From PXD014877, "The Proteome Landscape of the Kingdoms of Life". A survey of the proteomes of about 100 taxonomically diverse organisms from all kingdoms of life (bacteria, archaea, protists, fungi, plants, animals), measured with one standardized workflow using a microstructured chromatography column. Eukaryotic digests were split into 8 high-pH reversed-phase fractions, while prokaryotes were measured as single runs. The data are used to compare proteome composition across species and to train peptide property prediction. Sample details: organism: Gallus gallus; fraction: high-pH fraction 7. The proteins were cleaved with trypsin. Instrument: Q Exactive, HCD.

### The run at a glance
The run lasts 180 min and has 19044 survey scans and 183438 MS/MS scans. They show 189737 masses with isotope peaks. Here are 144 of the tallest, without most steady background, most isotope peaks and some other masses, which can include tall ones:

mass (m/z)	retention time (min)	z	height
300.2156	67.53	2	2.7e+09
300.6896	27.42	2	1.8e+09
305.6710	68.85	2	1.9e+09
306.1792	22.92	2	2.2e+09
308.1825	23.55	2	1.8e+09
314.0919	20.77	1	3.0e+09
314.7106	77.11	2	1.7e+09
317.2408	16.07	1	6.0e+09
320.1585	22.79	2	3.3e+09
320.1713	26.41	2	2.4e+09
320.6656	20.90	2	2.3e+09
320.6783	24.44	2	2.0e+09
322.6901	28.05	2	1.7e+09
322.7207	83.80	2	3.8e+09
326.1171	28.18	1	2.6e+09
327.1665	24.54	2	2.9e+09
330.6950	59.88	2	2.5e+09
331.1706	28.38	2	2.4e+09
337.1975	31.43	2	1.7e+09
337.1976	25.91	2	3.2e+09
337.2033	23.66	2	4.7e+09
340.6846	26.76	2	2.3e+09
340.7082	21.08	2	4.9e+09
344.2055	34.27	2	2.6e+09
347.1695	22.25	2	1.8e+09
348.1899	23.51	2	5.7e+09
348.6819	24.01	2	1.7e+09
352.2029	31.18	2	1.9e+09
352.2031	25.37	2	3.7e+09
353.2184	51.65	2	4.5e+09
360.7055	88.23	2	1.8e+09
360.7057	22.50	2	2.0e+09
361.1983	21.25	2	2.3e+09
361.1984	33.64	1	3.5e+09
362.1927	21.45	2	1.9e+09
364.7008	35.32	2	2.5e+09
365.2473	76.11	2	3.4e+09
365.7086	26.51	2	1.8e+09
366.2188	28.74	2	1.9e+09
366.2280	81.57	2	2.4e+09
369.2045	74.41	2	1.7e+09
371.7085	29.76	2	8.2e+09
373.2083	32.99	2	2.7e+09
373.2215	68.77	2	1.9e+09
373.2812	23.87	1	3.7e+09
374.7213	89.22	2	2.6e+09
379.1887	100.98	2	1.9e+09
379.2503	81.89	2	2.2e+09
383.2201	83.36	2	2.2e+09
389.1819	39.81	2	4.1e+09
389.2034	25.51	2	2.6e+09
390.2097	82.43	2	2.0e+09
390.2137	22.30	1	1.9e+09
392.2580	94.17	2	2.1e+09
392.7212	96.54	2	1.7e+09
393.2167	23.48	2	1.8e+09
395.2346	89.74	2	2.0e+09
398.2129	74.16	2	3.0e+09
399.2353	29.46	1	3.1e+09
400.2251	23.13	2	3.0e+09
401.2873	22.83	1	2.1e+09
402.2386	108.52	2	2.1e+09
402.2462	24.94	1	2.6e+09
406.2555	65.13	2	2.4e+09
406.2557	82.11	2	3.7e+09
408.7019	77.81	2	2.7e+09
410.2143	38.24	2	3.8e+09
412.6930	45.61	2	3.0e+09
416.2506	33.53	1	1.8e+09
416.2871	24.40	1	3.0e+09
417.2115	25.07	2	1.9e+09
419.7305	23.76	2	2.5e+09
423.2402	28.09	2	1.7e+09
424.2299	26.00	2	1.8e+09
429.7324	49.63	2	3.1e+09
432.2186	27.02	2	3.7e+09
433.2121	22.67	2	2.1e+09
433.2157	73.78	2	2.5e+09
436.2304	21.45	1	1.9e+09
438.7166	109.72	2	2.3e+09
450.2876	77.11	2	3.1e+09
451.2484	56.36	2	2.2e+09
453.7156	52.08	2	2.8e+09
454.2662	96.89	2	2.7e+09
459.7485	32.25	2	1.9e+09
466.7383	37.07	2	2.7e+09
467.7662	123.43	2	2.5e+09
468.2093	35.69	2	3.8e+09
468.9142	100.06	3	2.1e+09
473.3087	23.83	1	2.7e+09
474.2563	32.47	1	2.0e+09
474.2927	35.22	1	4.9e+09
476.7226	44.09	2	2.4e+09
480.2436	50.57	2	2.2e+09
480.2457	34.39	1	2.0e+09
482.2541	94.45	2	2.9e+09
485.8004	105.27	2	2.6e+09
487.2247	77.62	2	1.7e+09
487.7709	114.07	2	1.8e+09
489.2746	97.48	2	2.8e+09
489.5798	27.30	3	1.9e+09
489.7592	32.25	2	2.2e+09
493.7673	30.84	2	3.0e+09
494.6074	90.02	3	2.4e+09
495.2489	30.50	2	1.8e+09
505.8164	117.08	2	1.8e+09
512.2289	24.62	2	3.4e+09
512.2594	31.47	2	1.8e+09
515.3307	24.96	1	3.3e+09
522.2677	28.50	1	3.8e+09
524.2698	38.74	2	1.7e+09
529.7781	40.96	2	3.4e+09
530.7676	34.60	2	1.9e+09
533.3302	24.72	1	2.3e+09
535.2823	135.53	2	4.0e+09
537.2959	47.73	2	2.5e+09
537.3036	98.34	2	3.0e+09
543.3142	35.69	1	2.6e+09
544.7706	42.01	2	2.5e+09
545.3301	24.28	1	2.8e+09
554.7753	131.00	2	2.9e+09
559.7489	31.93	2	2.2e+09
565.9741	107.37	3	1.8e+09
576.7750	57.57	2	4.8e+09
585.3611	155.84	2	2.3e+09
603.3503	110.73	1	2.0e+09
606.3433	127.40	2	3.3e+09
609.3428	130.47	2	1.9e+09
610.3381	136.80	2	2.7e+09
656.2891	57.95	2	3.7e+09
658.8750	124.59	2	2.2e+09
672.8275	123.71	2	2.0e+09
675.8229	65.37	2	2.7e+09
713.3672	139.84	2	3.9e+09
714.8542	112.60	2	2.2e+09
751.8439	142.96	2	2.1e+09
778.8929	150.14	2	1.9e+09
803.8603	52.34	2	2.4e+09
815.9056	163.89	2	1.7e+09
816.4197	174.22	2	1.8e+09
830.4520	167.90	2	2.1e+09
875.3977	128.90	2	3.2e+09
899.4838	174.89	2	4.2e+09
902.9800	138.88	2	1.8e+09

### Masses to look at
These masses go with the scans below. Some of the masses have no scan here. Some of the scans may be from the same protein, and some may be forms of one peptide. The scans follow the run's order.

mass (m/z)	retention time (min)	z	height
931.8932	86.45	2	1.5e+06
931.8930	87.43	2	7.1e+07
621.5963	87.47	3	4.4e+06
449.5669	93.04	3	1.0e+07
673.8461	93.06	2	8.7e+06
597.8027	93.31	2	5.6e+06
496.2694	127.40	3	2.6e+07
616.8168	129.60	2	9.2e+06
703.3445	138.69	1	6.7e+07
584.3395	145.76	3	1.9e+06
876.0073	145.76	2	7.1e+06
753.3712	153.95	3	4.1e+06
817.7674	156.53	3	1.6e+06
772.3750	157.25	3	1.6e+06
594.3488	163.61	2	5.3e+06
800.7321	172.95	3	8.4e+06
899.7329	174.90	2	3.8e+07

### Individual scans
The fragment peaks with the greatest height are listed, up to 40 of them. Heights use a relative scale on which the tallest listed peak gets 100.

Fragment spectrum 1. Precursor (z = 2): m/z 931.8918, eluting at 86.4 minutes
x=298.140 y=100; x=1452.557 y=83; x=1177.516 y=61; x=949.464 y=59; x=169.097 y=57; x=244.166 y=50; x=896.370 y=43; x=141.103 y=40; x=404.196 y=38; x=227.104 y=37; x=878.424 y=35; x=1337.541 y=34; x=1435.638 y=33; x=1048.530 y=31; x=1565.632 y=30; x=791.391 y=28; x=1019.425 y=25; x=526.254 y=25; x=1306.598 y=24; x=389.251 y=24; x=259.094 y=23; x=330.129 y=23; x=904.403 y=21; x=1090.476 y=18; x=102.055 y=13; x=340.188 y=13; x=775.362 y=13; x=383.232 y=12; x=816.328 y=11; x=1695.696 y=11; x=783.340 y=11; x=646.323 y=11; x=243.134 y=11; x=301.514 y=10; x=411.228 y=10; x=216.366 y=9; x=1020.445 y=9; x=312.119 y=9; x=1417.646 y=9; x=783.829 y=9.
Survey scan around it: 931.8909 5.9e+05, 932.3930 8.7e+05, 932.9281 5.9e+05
Top hit: APELDC(cam)SADEELEC(cam)PK
Posterior probability: 99%
Next best: none found
Identified fragments:
x=298.140 y=100 = b(3); x=1452.557 y=83 = y(12); x=1177.516 y=61 = y(10); x=949.464 y=59 = ?; x=169.097 y=57 = b(2); x=244.166 y=50 = y(2); x=896.370 y=43 = y(15)²⁺; x=141.103 y=40 = a(2); x=404.196 y=38 = y(3); x=227.104 y=37 = int. PE; x=878.424 y=35 = ?; x=1337.541 y=34 = y(11); x=1435.638 y=33 = ?; x=1048.530 y=31 = ?; x=1565.632 y=30 = y(13); x=791.391 y=28 = ?; x=1019.425 y=25 = y(8); x=526.254 y=25 = b(5); x=1306.598 y=24 = ?; x=389.251 y=24 = ?; x=259.094 y=23 = int. EE; x=330.129 y=23 = ?; x=904.403 y=21 = y(7); x=1090.476 y=18 = y(9); x=102.055 y=13 = E immonium; x=340.188 y=13 = int. PEL; x=775.362 y=13 = y(6); x=383.232 y=12 = a(4); x=816.328 y=11 = ?; x=1695.696 y=11 = ?; x=783.340 y=11 = y(13)²⁺; x=646.323 y=11 = y(5); x=243.134 y=11 = int. EL; x=301.514 y=10 = ?; x=411.228 y=10 = b(4); x=216.366 y=9 = ?; x=1020.445 y=9 = ?; x=312.119 y=9 = ?; x=1417.646 y=9 = ?; x=783.829 y=9 = ?.

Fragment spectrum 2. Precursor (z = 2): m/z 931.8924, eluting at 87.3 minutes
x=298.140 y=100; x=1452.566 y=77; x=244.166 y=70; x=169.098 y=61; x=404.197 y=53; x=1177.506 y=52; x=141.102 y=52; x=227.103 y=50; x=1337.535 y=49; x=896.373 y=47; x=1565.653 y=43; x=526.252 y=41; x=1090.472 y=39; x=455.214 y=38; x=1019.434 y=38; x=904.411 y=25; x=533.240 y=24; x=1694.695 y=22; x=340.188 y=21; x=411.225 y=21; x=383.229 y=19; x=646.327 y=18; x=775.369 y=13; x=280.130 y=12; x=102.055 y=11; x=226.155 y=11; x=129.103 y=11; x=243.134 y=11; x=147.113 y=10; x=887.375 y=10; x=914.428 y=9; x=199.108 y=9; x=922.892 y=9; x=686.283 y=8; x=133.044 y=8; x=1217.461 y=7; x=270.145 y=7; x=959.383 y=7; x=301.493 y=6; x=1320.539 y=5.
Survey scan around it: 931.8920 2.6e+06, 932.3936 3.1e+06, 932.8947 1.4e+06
Same precursor as scan 1. The peaks in common include that scan's y(7), y(8), y(9), y(10), y(11), y(12), y(13) and y(15)²⁺.
Top hit: APELDC(cam)SADEELEC(cam)PK
Posterior probability: 99%
Next best: none found
Identified fragments:
x=298.140 y=100 = b(3); x=1452.566 y=77 = y(12); x=244.166 y=70 = y(2); x=169.098 y=61 = b(2); x=404.197 y=53 = y(3); x=1177.506 y=52 = y(10); x=141.102 y=52 = a(2); x=227.103 y=50 = int. PE; x=1337.535 y=49 = y(11); x=896.373 y=47 = y(15)²⁺; x=1565.653 y=43 = y(13); x=526.252 y=41 = b(5); x=1090.472 y=39 = y(9); x=455.214 y=38 = int. PELD; x=1019.434 y=38 = y(8); x=904.411 y=25 = y(7); x=533.240 y=24 = y(4); x=1694.695 y=22 = y(14); x=340.188 y=21 = int. PEL; x=411.225 y=21 = b(4); x=383.229 y=19 = a(4); x=646.327 y=18 = y(5); x=775.369 y=13 = y(6); x=280.130 y=12 = b(3)-H2O; x=102.055 y=11 = E immonium; x=226.155 y=11 = y(2)-H2O; x=129.103 y=11 = y(1)-H2O; x=243.134 y=11 = int. EL; x=147.113 y=10 = y(1); x=887.375 y=10 = y(7)-NH3; x=914.428 y=9 = ?; x=199.108 y=9 = int. PE-CO; x=922.892 y=9 = p-H2O²⁺; x=686.283 y=8 = b(6); x=133.044 y=8 = C(cam) immonium; x=1217.461 y=7 = b(11); x=270.145 y=7 = a(3); x=959.383 y=7 = b(9); x=301.493 y=6 = ?; x=1320.539 y=5 = ?.

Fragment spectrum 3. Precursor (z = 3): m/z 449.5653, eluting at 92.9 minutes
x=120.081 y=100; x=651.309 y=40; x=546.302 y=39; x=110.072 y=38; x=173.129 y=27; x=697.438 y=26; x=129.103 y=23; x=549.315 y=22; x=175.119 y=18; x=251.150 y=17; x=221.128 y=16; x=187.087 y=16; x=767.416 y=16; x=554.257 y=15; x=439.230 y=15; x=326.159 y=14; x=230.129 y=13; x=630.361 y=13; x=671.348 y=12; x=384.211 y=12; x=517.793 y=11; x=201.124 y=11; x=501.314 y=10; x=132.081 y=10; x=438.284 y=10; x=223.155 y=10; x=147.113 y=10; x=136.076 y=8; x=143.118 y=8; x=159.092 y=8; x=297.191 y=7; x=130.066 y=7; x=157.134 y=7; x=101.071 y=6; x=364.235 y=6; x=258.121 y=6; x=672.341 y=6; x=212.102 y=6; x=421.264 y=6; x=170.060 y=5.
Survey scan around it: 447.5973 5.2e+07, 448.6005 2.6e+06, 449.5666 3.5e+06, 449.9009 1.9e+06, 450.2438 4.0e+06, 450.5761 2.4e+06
Top hit: HLIGQFPDTYR
Posterior probability: 99%
Next best: none found
Identified fragments:
x=120.081 y=100 = F immonium; x=651.309 y=40 = y(5); x=546.302 y=39 = ?; x=110.072 y=38 = H immonium; x=173.129 y=27 = ?; x=697.438 y=26 = ?; x=129.103 y=23 = ?; x=549.315 y=22 = b(5); x=175.119 y=18 = y(1); x=251.150 y=17 = b(2); x=221.128 y=16 = ?; x=187.087 y=16 = ?; x=767.416 y=16 = ?; x=554.257 y=15 = y(4); x=439.230 y=15 = y(3); x=326.159 y=14 = y(5)²⁺; x=230.129 y=13 = ?; x=630.361 y=13 = ?; x=671.348 y=12 = ?; x=384.211 y=12 = ?; x=517.793 y=11 = ?; x=201.124 y=11 = ?; x=501.314 y=10 = ?; x=132.081 y=10 = ?; x=438.284 y=10 = ?; x=223.155 y=10 = a(2); x=147.113 y=10 = ?; x=136.076 y=8 = Y immonium; x=143.118 y=8 = ?; x=159.092 y=8 = ?; x=297.191 y=7 = ?; x=130.066 y=7 = ?; x=157.134 y=7 = ?; x=101.071 y=6 = Q immonium; x=364.235 y=6 = b(3); x=258.121 y=6 = ?; x=672.341 y=6 = ?; x=212.102 y=6 = ?; x=421.264 y=6 = ?; x=170.060 y=5 = ?.

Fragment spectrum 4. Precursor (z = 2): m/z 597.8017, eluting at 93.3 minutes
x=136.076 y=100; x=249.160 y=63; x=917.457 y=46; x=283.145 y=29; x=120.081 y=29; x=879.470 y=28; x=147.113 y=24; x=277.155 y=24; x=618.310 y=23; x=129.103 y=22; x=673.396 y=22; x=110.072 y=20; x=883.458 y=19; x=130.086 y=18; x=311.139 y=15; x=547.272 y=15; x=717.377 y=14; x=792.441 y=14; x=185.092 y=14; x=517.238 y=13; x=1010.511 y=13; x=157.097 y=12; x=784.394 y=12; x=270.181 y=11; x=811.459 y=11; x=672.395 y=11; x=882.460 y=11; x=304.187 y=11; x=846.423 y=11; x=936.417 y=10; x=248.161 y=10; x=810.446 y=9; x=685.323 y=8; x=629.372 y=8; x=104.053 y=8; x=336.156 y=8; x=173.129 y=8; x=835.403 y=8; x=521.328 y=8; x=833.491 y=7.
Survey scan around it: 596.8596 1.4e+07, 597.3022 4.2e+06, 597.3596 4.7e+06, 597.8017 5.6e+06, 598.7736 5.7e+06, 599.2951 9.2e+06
Top hit: SPMSYINQVR
Posterior probability: 90%
Next best: none found
Identified fragments:
x=136.076 y=100 = Y immonium; x=249.160 y=63 = ?; x=917.457 y=46 = ?; x=283.145 y=29 = ?; x=120.081 y=29 = ?; x=879.470 y=28 = y(7); x=147.113 y=24 = ?; x=277.155 y=24 = ?; x=618.310 y=23 = ?; x=129.103 y=22 = ?; x=673.396 y=22 = ?; x=110.072 y=20 = ?; x=883.458 y=19 = ?; x=130.086 y=18 = ?; x=311.139 y=15 = ?; x=547.272 y=15 = ?; x=717.377 y=14 = ?; x=792.441 y=14 = y(6); x=185.092 y=14 = b(2); x=517.238 y=13 = ?; x=1010.511 y=13 = y(8); x=157.097 y=12 = a(2); x=784.394 y=12 = ?; x=270.181 y=11 = ?; x=811.459 y=11 = ?; x=672.395 y=11 = ?; x=882.460 y=11 = ?; x=304.187 y=11 = ?; x=846.423 y=11 = ?; x=936.417 y=10 = ?; x=248.161 y=10 = ?; x=810.446 y=9 = ?; x=685.323 y=8 = ?; x=629.372 y=8 = y(5); x=104.053 y=8 = M immonium; x=336.156 y=8 = ?; x=173.129 y=8 = ?; x=835.403 y=8 = ?; x=521.328 y=8 = ?; x=833.491 y=7 = ?.

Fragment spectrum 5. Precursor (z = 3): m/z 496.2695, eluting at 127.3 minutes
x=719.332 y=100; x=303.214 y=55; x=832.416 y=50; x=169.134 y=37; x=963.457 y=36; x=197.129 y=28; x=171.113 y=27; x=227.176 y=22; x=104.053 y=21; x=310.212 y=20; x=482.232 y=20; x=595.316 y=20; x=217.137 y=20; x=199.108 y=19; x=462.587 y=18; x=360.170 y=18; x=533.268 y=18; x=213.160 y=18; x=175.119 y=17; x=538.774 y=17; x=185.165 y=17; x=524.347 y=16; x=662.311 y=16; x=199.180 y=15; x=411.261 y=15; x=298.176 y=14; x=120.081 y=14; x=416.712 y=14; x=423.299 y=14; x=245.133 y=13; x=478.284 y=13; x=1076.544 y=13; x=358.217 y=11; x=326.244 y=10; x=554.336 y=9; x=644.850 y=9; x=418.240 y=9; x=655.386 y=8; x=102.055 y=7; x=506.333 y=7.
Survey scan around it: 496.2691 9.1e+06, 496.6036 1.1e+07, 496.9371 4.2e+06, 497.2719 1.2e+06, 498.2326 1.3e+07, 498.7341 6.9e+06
Top hit: TPVLLMLGEDDKR
Posterior probability: 99%
Next best: none found
Identified fragments:
x=719.332 y=100 = y(6); x=303.214 y=55 = y(2); x=832.416 y=50 = y(7); x=169.134 y=37 = int. PV-CO; x=963.457 y=36 = y(8); x=197.129 y=28 = int. PV; x=171.113 y=27 = a(2); x=227.176 y=22 = int. LL; x=104.053 y=21 = M immonium; x=310.212 y=20 = int. PVL; x=482.232 y=20 = y(8)²⁺; x=595.316 y=20 = y(10)²⁺; x=217.137 y=20 = int. LM-CO; x=199.108 y=19 = b(2); x=462.587 y=18 = y(12)³⁺; x=360.170 y=18 = y(6)²⁺; x=533.268 y=18 = y(4); x=213.160 y=18 = int. VL; x=175.119 y=17 = y(1); x=538.774 y=17 = y(9)²⁺; x=185.165 y=17 = int. VL-CO; x=524.347 y=16 = b(5); x=662.311 y=16 = y(5); x=199.180 y=15 = int. LL-CO; x=411.261 y=15 = b(4); x=298.176 y=14 = b(3); x=120.081 y=14 = ?; x=416.712 y=14 = y(7)²⁺; x=423.299 y=14 = int. PVLL; x=245.133 y=13 = int. LM; x=478.284 y=13 = ?; x=1076.544 y=13 = y(9); x=358.217 y=11 = int. LLM; x=326.244 y=10 = int. VLL; x=554.336 y=9 = int. PVLLM; x=644.850 y=9 = y(11)²⁺; x=418.240 y=9 = y(3); x=655.386 y=8 = b(6); x=102.055 y=7 = E immonium; x=506.333 y=7 = b(5)-H2O.

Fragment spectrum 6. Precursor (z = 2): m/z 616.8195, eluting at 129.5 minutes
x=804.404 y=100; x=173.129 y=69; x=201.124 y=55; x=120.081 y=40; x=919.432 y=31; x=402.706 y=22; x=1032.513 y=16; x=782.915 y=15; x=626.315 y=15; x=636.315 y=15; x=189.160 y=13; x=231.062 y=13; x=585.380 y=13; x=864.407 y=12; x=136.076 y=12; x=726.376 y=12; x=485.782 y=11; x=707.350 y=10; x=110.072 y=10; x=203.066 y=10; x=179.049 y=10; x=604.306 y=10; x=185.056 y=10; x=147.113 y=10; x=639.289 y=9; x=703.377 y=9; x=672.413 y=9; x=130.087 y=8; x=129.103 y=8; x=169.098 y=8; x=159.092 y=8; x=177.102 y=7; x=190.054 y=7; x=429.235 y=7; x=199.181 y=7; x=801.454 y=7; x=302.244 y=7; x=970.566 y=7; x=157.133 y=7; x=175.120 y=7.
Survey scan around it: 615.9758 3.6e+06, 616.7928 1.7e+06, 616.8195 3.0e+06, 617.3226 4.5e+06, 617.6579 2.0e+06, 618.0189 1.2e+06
Top hit: SLLDPASVMSGR
Posterior probability: 99%
Next best: none found
Identified fragments:
x=804.404 y=100 = y(8); x=173.129 y=69 = a(2); x=201.124 y=55 = b(2); x=120.081 y=40 = ?; x=919.432 y=31 = y(9); x=402.706 y=22 = y(8)²⁺; x=1032.513 y=16 = y(10); x=782.915 y=15 = ?; x=626.315 y=15 = ?; x=636.315 y=15 = y(6); x=189.160 y=13 = ?; x=231.062 y=13 = ?; x=585.380 y=13 = ?; x=864.407 y=12 = ?; x=136.076 y=12 = ?; x=726.376 y=12 = ?; x=485.782 y=11 = ?; x=707.350 y=10 = y(7); x=110.072 y=10 = ?; x=203.066 y=10 = ?; x=179.049 y=10 = ?; x=604.306 y=10 = ?; x=185.056 y=10 = ?; x=147.113 y=10 = ?; x=639.289 y=9 = ?; x=703.377 y=9 = ?; x=672.413 y=9 = ?; x=130.087 y=8 = ?; x=129.103 y=8 = ?; x=169.098 y=8 = int. PA; x=159.092 y=8 = ?; x=177.102 y=7 = ?; x=190.054 y=7 = ?; x=429.235 y=7 = b(4); x=199.181 y=7 = ?; x=801.454 y=7 = ?; x=302.244 y=7 = ?; x=970.566 y=7 = ?; x=157.133 y=7 = ?; x=175.120 y=7 = y(1).

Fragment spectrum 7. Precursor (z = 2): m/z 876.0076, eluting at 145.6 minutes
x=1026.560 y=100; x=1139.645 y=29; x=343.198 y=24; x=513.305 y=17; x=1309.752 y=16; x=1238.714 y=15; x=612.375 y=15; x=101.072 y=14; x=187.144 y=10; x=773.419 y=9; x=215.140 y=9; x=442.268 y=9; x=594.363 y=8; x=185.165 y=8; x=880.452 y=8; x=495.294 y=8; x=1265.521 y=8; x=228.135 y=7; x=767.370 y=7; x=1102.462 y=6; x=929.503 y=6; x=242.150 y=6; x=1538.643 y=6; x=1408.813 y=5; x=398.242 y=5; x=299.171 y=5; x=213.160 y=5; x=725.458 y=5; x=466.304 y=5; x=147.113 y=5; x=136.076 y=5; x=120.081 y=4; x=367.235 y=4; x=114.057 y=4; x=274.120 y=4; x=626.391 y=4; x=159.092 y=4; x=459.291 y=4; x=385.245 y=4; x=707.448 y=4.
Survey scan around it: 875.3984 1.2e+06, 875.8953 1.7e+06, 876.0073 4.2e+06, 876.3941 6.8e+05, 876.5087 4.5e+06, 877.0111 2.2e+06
Top hit: TLQVAVLPGVGQEAQIK
Posterior probability: 99%
Next best: none found
Identified fragments:
x=1026.560 y=100 = y(10); x=1139.645 y=29 = y(11); x=343.198 y=24 = b(3); x=513.305 y=17 = b(5); x=1309.752 y=16 = y(13); x=1238.714 y=15 = y(12); x=612.375 y=15 = b(6); x=101.072 y=14 = Q immonium; x=187.144 y=10 = a(2); x=773.419 y=9 = y(7); x=215.140 y=9 = b(2); x=442.268 y=9 = b(4); x=594.363 y=8 = b(6)-H2O; x=185.165 y=8 = int. VL-CO; x=880.452 y=8 = ?; x=495.294 y=8 = b(5)-H2O; x=1265.521 y=8 = ?; x=228.135 y=7 = int. QV; x=767.370 y=7 = ?; x=1102.462 y=6 = ?; x=929.503 y=6 = y(9); x=242.150 y=6 = int. LQ; x=1538.643 y=6 = ?; x=1408.813 y=5 = y(14); x=398.242 y=5 = int. QVAV; x=299.171 y=5 = int. QVA; x=213.160 y=5 = int. VL; x=725.458 y=5 = b(7); x=466.304 y=5 = ?; x=147.113 y=5 = y(1); x=136.076 y=5 = ?; x=120.081 y=4 = ?; x=367.235 y=4 = int. VLPG; x=114.057 y=4 = ?; x=274.120 y=4 = ?; x=626.391 y=4 = ?; x=159.092 y=4 = ?; x=459.291 y=4 = y(4); x=385.245 y=4 = ?; x=707.448 y=4 = b(7)-H2O.

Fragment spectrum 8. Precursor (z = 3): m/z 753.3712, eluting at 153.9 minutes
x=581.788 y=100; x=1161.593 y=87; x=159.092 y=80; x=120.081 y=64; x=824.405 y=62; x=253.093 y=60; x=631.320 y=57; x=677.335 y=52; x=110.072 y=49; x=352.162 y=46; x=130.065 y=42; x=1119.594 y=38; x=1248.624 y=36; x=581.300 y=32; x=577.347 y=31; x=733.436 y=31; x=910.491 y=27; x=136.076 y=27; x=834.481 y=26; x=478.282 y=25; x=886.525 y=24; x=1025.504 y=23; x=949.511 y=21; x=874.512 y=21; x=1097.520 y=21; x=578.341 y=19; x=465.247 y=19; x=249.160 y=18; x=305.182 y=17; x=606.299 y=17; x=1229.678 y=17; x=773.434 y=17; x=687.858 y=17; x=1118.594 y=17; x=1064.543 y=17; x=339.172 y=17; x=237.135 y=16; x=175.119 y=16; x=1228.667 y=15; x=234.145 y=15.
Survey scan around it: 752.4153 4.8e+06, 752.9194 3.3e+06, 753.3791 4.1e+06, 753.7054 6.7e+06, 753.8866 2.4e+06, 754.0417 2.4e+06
Top hit: HVSPGQAFWSPDDTGVVFVGR
Posterior probability: 99%
Next best: none found
Identified fragments:
x=581.788 y=100 = ?; x=1161.593 y=87 = y(11); x=159.092 y=80 = W immonium; x=120.081 y=64 = F immonium; x=824.405 y=62 = b(8); x=253.093 y=60 = ?; x=631.320 y=57 = ?; x=677.335 y=52 = b(7); x=110.072 y=49 = H immonium; x=352.162 y=46 = ?; x=130.065 y=42 = ?; x=1119.594 y=38 = ?; x=1248.624 y=36 = y(12); x=581.300 y=32 = y(11)²⁺; x=577.347 y=31 = y(5); x=733.436 y=31 = y(7); x=910.491 y=27 = ?; x=136.076 y=27 = ?; x=834.481 y=26 = y(8); x=478.282 y=25 = y(4); x=886.525 y=24 = ?; x=1025.504 y=23 = ?; x=949.511 y=21 = y(9); x=874.512 y=21 = ?; x=1097.520 y=21 = b(10); x=578.341 y=19 = ?; x=465.247 y=19 = ?; x=249.160 y=18 = ?; x=305.182 y=17 = ?; x=606.299 y=17 = b(6); x=1229.678 y=17 = ?; x=773.434 y=17 = ?; x=687.858 y=17 = ?; x=1118.594 y=17 = ?; x=1064.543 y=17 = y(10); x=339.172 y=17 = b(7)²⁺; x=237.135 y=16 = b(2); x=175.119 y=16 = y(1); x=1228.667 y=15 = ?; x=234.145 y=15 = ?.

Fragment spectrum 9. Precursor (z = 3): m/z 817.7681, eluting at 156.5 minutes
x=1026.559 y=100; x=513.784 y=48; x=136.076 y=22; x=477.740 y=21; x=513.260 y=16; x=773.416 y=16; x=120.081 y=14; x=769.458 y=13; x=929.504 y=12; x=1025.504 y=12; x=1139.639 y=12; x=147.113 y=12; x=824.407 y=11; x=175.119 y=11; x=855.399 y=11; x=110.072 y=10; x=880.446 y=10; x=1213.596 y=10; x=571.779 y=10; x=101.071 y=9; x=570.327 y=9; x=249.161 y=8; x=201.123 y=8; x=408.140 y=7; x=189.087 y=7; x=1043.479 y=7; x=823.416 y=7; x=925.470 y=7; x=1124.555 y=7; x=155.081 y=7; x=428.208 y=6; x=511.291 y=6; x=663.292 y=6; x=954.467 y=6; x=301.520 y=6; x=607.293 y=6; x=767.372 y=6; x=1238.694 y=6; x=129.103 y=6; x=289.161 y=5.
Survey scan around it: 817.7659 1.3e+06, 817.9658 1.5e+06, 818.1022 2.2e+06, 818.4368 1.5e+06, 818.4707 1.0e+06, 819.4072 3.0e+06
Against scan 7, this peptide measures about 700.28 Da heavier. Recurring here: that scan's y(1), y(7), y(9), y(10) and y(11). Moved by the same mass: scan 7's b(3) to 1043.479 (b(10) here), b(5) to 1213.596 (b(12) here).
Top hit: STPSC(cam)PATLQVAVLPGVGQEAQIK
Posterior probability: 90%
Next best: none found
Identified fragments:
x=1026.559 y=100 = y(10); x=513.784 y=48 = y(10)²⁺; x=136.076 y=22 = ?; x=477.740 y=21 = ?; x=513.260 y=16 = ?; x=773.416 y=16 = y(7); x=120.081 y=14 = ?; x=769.458 y=13 = ?; x=929.504 y=12 = y(9); x=1025.504 y=12 = ?; x=1139.639 y=12 = y(11); x=147.113 y=12 = y(1); x=824.407 y=11 = ?; x=175.119 y=11 = ?; x=855.399 y=11 = ?; x=110.072 y=10 = ?; x=880.446 y=10 = ?; x=1213.596 y=10 = b(12); x=571.779 y=10 = ?; x=101.071 y=9 = Q immonium; x=570.327 y=9 = y(11)²⁺; x=249.161 y=8 = ?; x=201.123 y=8 = ?; x=408.140 y=7 = ?; x=189.087 y=7 = b(2); x=1043.479 y=7 = b(10); x=823.416 y=7 = ?; x=925.470 y=7 = ?; x=1124.555 y=7 = b(11)-H2O; x=155.081 y=7 = int. PG; x=428.208 y=6 = ?; x=511.291 y=6 = int. PATLQ; x=663.292 y=6 = ?; x=954.467 y=6 = ?; x=301.520 y=6 = ?; x=607.293 y=6 = ?; x=767.372 y=6 = ?; x=1238.694 y=6 = ?; x=129.103 y=6 = y(1)-H2O; x=289.161 y=5 = ?.

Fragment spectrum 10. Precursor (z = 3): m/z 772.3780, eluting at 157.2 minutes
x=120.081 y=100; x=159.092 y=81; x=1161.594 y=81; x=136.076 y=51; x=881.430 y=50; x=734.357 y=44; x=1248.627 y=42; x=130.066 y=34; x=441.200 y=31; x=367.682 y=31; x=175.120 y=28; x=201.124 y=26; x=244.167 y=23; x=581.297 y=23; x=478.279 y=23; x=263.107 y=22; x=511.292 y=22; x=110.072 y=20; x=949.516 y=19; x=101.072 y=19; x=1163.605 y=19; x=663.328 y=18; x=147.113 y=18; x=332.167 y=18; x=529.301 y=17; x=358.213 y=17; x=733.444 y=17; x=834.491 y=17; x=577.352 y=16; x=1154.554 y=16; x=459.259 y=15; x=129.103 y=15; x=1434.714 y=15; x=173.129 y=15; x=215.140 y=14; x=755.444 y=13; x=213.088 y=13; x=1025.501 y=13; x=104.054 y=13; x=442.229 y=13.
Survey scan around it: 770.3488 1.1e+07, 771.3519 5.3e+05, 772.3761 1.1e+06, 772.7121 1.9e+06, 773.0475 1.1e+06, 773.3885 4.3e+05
Top hit: H(cam)VSPGQAFWSPDDTGVVFVGR
Posterior probability: 40%
Next best: (cam)-HVSPGQAFWSPDDTGVVFVGR [30%]
Localization is not certain.
Identified fragments under the best match:
x=120.081 y=100 = F immonium; x=159.092 y=81 = W immonium; x=1161.594 y=81 = y(11); x=136.076 y=51 = ?; x=881.430 y=50 = b(8); x=734.357 y=44 = b(7); x=1248.627 y=42 = y(12); x=130.066 y=34 = ?; x=441.200 y=31 = ?; x=367.682 y=31 = b(7)²⁺; x=175.120 y=28 = y(1); x=201.124 y=26 = ?; x=244.167 y=23 = ?; x=581.297 y=23 = y(11)²⁺; x=478.279 y=23 = y(4); x=263.107 y=22 = ?; x=511.292 y=22 = ?; x=110.072 y=20 = H immonium; x=949.516 y=19 = y(9); x=101.072 y=19 = Q immonium; x=1163.605 y=19 = ?; x=663.328 y=18 = b(6); x=147.113 y=18 = ?; x=332.167 y=18 = b(6)²⁺; x=529.301 y=17 = ?; x=358.213 y=17 = ?; x=733.444 y=17 = y(7); x=834.491 y=17 = y(8); x=577.352 y=16 = y(5); x=1154.554 y=16 = b(10); x=459.259 y=15 = ?; x=129.103 y=15 = ?; x=1434.714 y=15 = y(13); x=173.129 y=15 = ?; x=215.140 y=14 = ?; x=755.444 y=13 = ?; x=213.088 y=13 = int. PD; x=1025.501 y=13 = ?; x=104.054 y=13 = ?; x=442.229 y=13 = ?.

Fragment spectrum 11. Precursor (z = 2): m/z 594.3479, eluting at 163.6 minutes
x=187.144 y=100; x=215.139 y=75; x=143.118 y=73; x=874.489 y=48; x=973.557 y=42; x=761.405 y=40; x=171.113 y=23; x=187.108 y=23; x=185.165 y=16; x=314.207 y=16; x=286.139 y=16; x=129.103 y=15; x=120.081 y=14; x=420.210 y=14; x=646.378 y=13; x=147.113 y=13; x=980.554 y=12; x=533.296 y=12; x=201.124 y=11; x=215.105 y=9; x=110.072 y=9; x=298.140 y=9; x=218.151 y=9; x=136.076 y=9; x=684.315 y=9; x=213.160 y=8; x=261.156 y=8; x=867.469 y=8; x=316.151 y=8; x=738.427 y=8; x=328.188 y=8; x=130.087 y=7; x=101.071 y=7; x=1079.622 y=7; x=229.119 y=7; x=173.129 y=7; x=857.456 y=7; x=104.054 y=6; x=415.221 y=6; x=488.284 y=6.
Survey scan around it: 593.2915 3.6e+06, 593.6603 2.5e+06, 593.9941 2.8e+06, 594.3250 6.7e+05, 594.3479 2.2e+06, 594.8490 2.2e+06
Top hit: TLVIDILSDAK
Posterior probability: 99%
Next best: none found
Identified fragments:
x=187.144 y=100 = a(2); x=215.139 y=75 = b(2); x=143.118 y=73 = ?; x=874.489 y=48 = y(8); x=973.557 y=42 = y(9); x=761.405 y=40 = y(7); x=171.113 y=23 = ?; x=187.108 y=23 = ?; x=185.165 y=16 = int. LV-CO; x=314.207 y=16 = b(3); x=286.139 y=16 = ?; x=129.103 y=15 = y(1)-H2O; x=120.081 y=14 = ?; x=420.210 y=14 = y(4); x=646.378 y=13 = y(6); x=147.113 y=13 = y(1); x=980.554 y=12 = ?; x=533.296 y=12 = y(5); x=201.124 y=11 = y(2)-NH3; x=215.105 y=9 = ?; x=110.072 y=9 = ?; x=298.140 y=9 = ?; x=218.151 y=9 = y(2); x=136.076 y=9 = ?; x=684.315 y=9 = ?; x=213.160 y=8 = int. LV; x=261.156 y=8 = ?; x=867.469 y=8 = ?; x=316.151 y=8 = y(3)-NH3; x=738.427 y=8 = ?; x=328.188 y=8 = int. VID; x=130.087 y=7 = y(1)-NH3; x=101.071 y=7 = ?; x=1079.622 y=7 = ?; x=229.119 y=7 = int. ID; x=173.129 y=7 = ?; x=857.456 y=7 = y(8)-NH3; x=104.054 y=6 = ?; x=415.221 y=6 = ?; x=488.284 y=6 = ?.

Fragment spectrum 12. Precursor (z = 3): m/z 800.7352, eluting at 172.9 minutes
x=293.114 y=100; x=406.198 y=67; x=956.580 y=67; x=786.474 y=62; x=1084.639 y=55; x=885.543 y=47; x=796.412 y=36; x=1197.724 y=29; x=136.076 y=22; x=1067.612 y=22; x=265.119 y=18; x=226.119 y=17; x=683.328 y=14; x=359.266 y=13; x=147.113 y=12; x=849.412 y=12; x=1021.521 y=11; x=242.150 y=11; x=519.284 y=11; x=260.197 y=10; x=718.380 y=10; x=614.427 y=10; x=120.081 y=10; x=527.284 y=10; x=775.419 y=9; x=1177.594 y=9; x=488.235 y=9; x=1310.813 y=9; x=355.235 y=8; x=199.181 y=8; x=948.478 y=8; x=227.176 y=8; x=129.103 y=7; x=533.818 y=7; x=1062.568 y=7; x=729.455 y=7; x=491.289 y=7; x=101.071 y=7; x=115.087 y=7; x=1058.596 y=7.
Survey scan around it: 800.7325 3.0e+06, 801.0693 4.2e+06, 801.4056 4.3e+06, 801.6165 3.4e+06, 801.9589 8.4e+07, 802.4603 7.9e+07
Top hit: NGQHFVIPQMADSSLDLSELAK
Posterior probability: 90%
Next best: none found
Identified fragments:
x=293.114 y=100 = ?; x=406.198 y=67 = ?; x=956.580 y=67 = ?; x=786.474 y=62 = ?; x=1084.639 y=55 = ?; x=885.543 y=47 = ?; x=796.412 y=36 = b(7); x=1197.724 y=29 = ?; x=136.076 y=22 = ?; x=1067.612 y=22 = ?; x=265.119 y=18 = ?; x=226.119 y=17 = ?; x=683.328 y=14 = b(6); x=359.266 y=13 = ?; x=147.113 y=12 = y(1); x=849.412 y=12 = ?; x=1021.521 y=11 = b(9); x=242.150 y=11 = ?; x=519.284 y=11 = ?; x=260.197 y=10 = ?; x=718.380 y=10 = ?; x=614.427 y=10 = ?; x=120.081 y=10 = F immonium; x=527.284 y=10 = ?; x=775.419 y=9 = y(7); x=1177.594 y=9 = y(11); x=488.235 y=9 = ?; x=1310.813 y=9 = ?; x=355.235 y=8 = ?; x=199.181 y=8 = ?; x=948.478 y=8 = ?; x=227.176 y=8 = ?; x=129.103 y=7 = y(1)-H2O; x=533.818 y=7 = ?; x=1062.568 y=7 = y(10); x=729.455 y=7 = ?; x=491.289 y=7 = ?; x=101.071 y=7 = Q immonium; x=115.087 y=7 = ?; x=1058.596 y=7 = ?.

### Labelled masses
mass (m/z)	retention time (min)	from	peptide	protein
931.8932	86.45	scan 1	APELDC(cam)SADEELEC(cam)PK	APEH
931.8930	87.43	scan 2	APELDC(cam)SADEELEC(cam)PK	APEH
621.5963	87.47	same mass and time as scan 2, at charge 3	APELDC(cam)SADEELEC(cam)PK	APEH
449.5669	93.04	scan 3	HLIGQFPDTYR	APEH
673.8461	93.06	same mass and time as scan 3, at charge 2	HLIGQFPDTYR	APEH
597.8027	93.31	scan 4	SPMSYINQVR	APEH
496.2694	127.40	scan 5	TPVLLMLGEDDKR	APEH
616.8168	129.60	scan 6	SLLDPASVMSGR	p95 paxillin-kinase linker (Q9Y621)
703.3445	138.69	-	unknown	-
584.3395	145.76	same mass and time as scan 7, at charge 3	TLQVAVLPGVGQEAQIK	APEH
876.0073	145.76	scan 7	TLQVAVLPGVGQEAQIK	APEH
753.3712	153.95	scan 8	HVSPGQAFWSPDDTGVVFVGR	APEH
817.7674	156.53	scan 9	STPSC(cam)PATLQVAVLPGVGQEAQIK	APEH
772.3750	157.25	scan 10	H(cam)VSPGQAFWSPDDTGVVFVGR (only a guess)	APEH, if the peptide is right
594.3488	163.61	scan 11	TLVIDILSDAK	p95 paxillin-kinase linker (Q9Y621)
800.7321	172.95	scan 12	NGQHFVIPQMADSSLDLSELAK	p95 paxillin-kinase linker (Q9Y621)
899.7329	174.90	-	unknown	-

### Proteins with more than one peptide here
- Scans 1, 2, 3, 4, 5, 7, 8 and 9: 7 peptides of Acylamino-acid-releasing enzyme (APEH, A0A8V1A3L3). These scans cover residues 182-197, 245-265, 435-458, 605-615 and 665-687 of its 742 residues. Scan 10 may belong here too.
- Scans 6, 11 and 12: 3 peptides of p95 paxillin-kinase linker (Q9Y621). These scans cover residues 79-90, 243-264 and 344-354 of its 757 residues.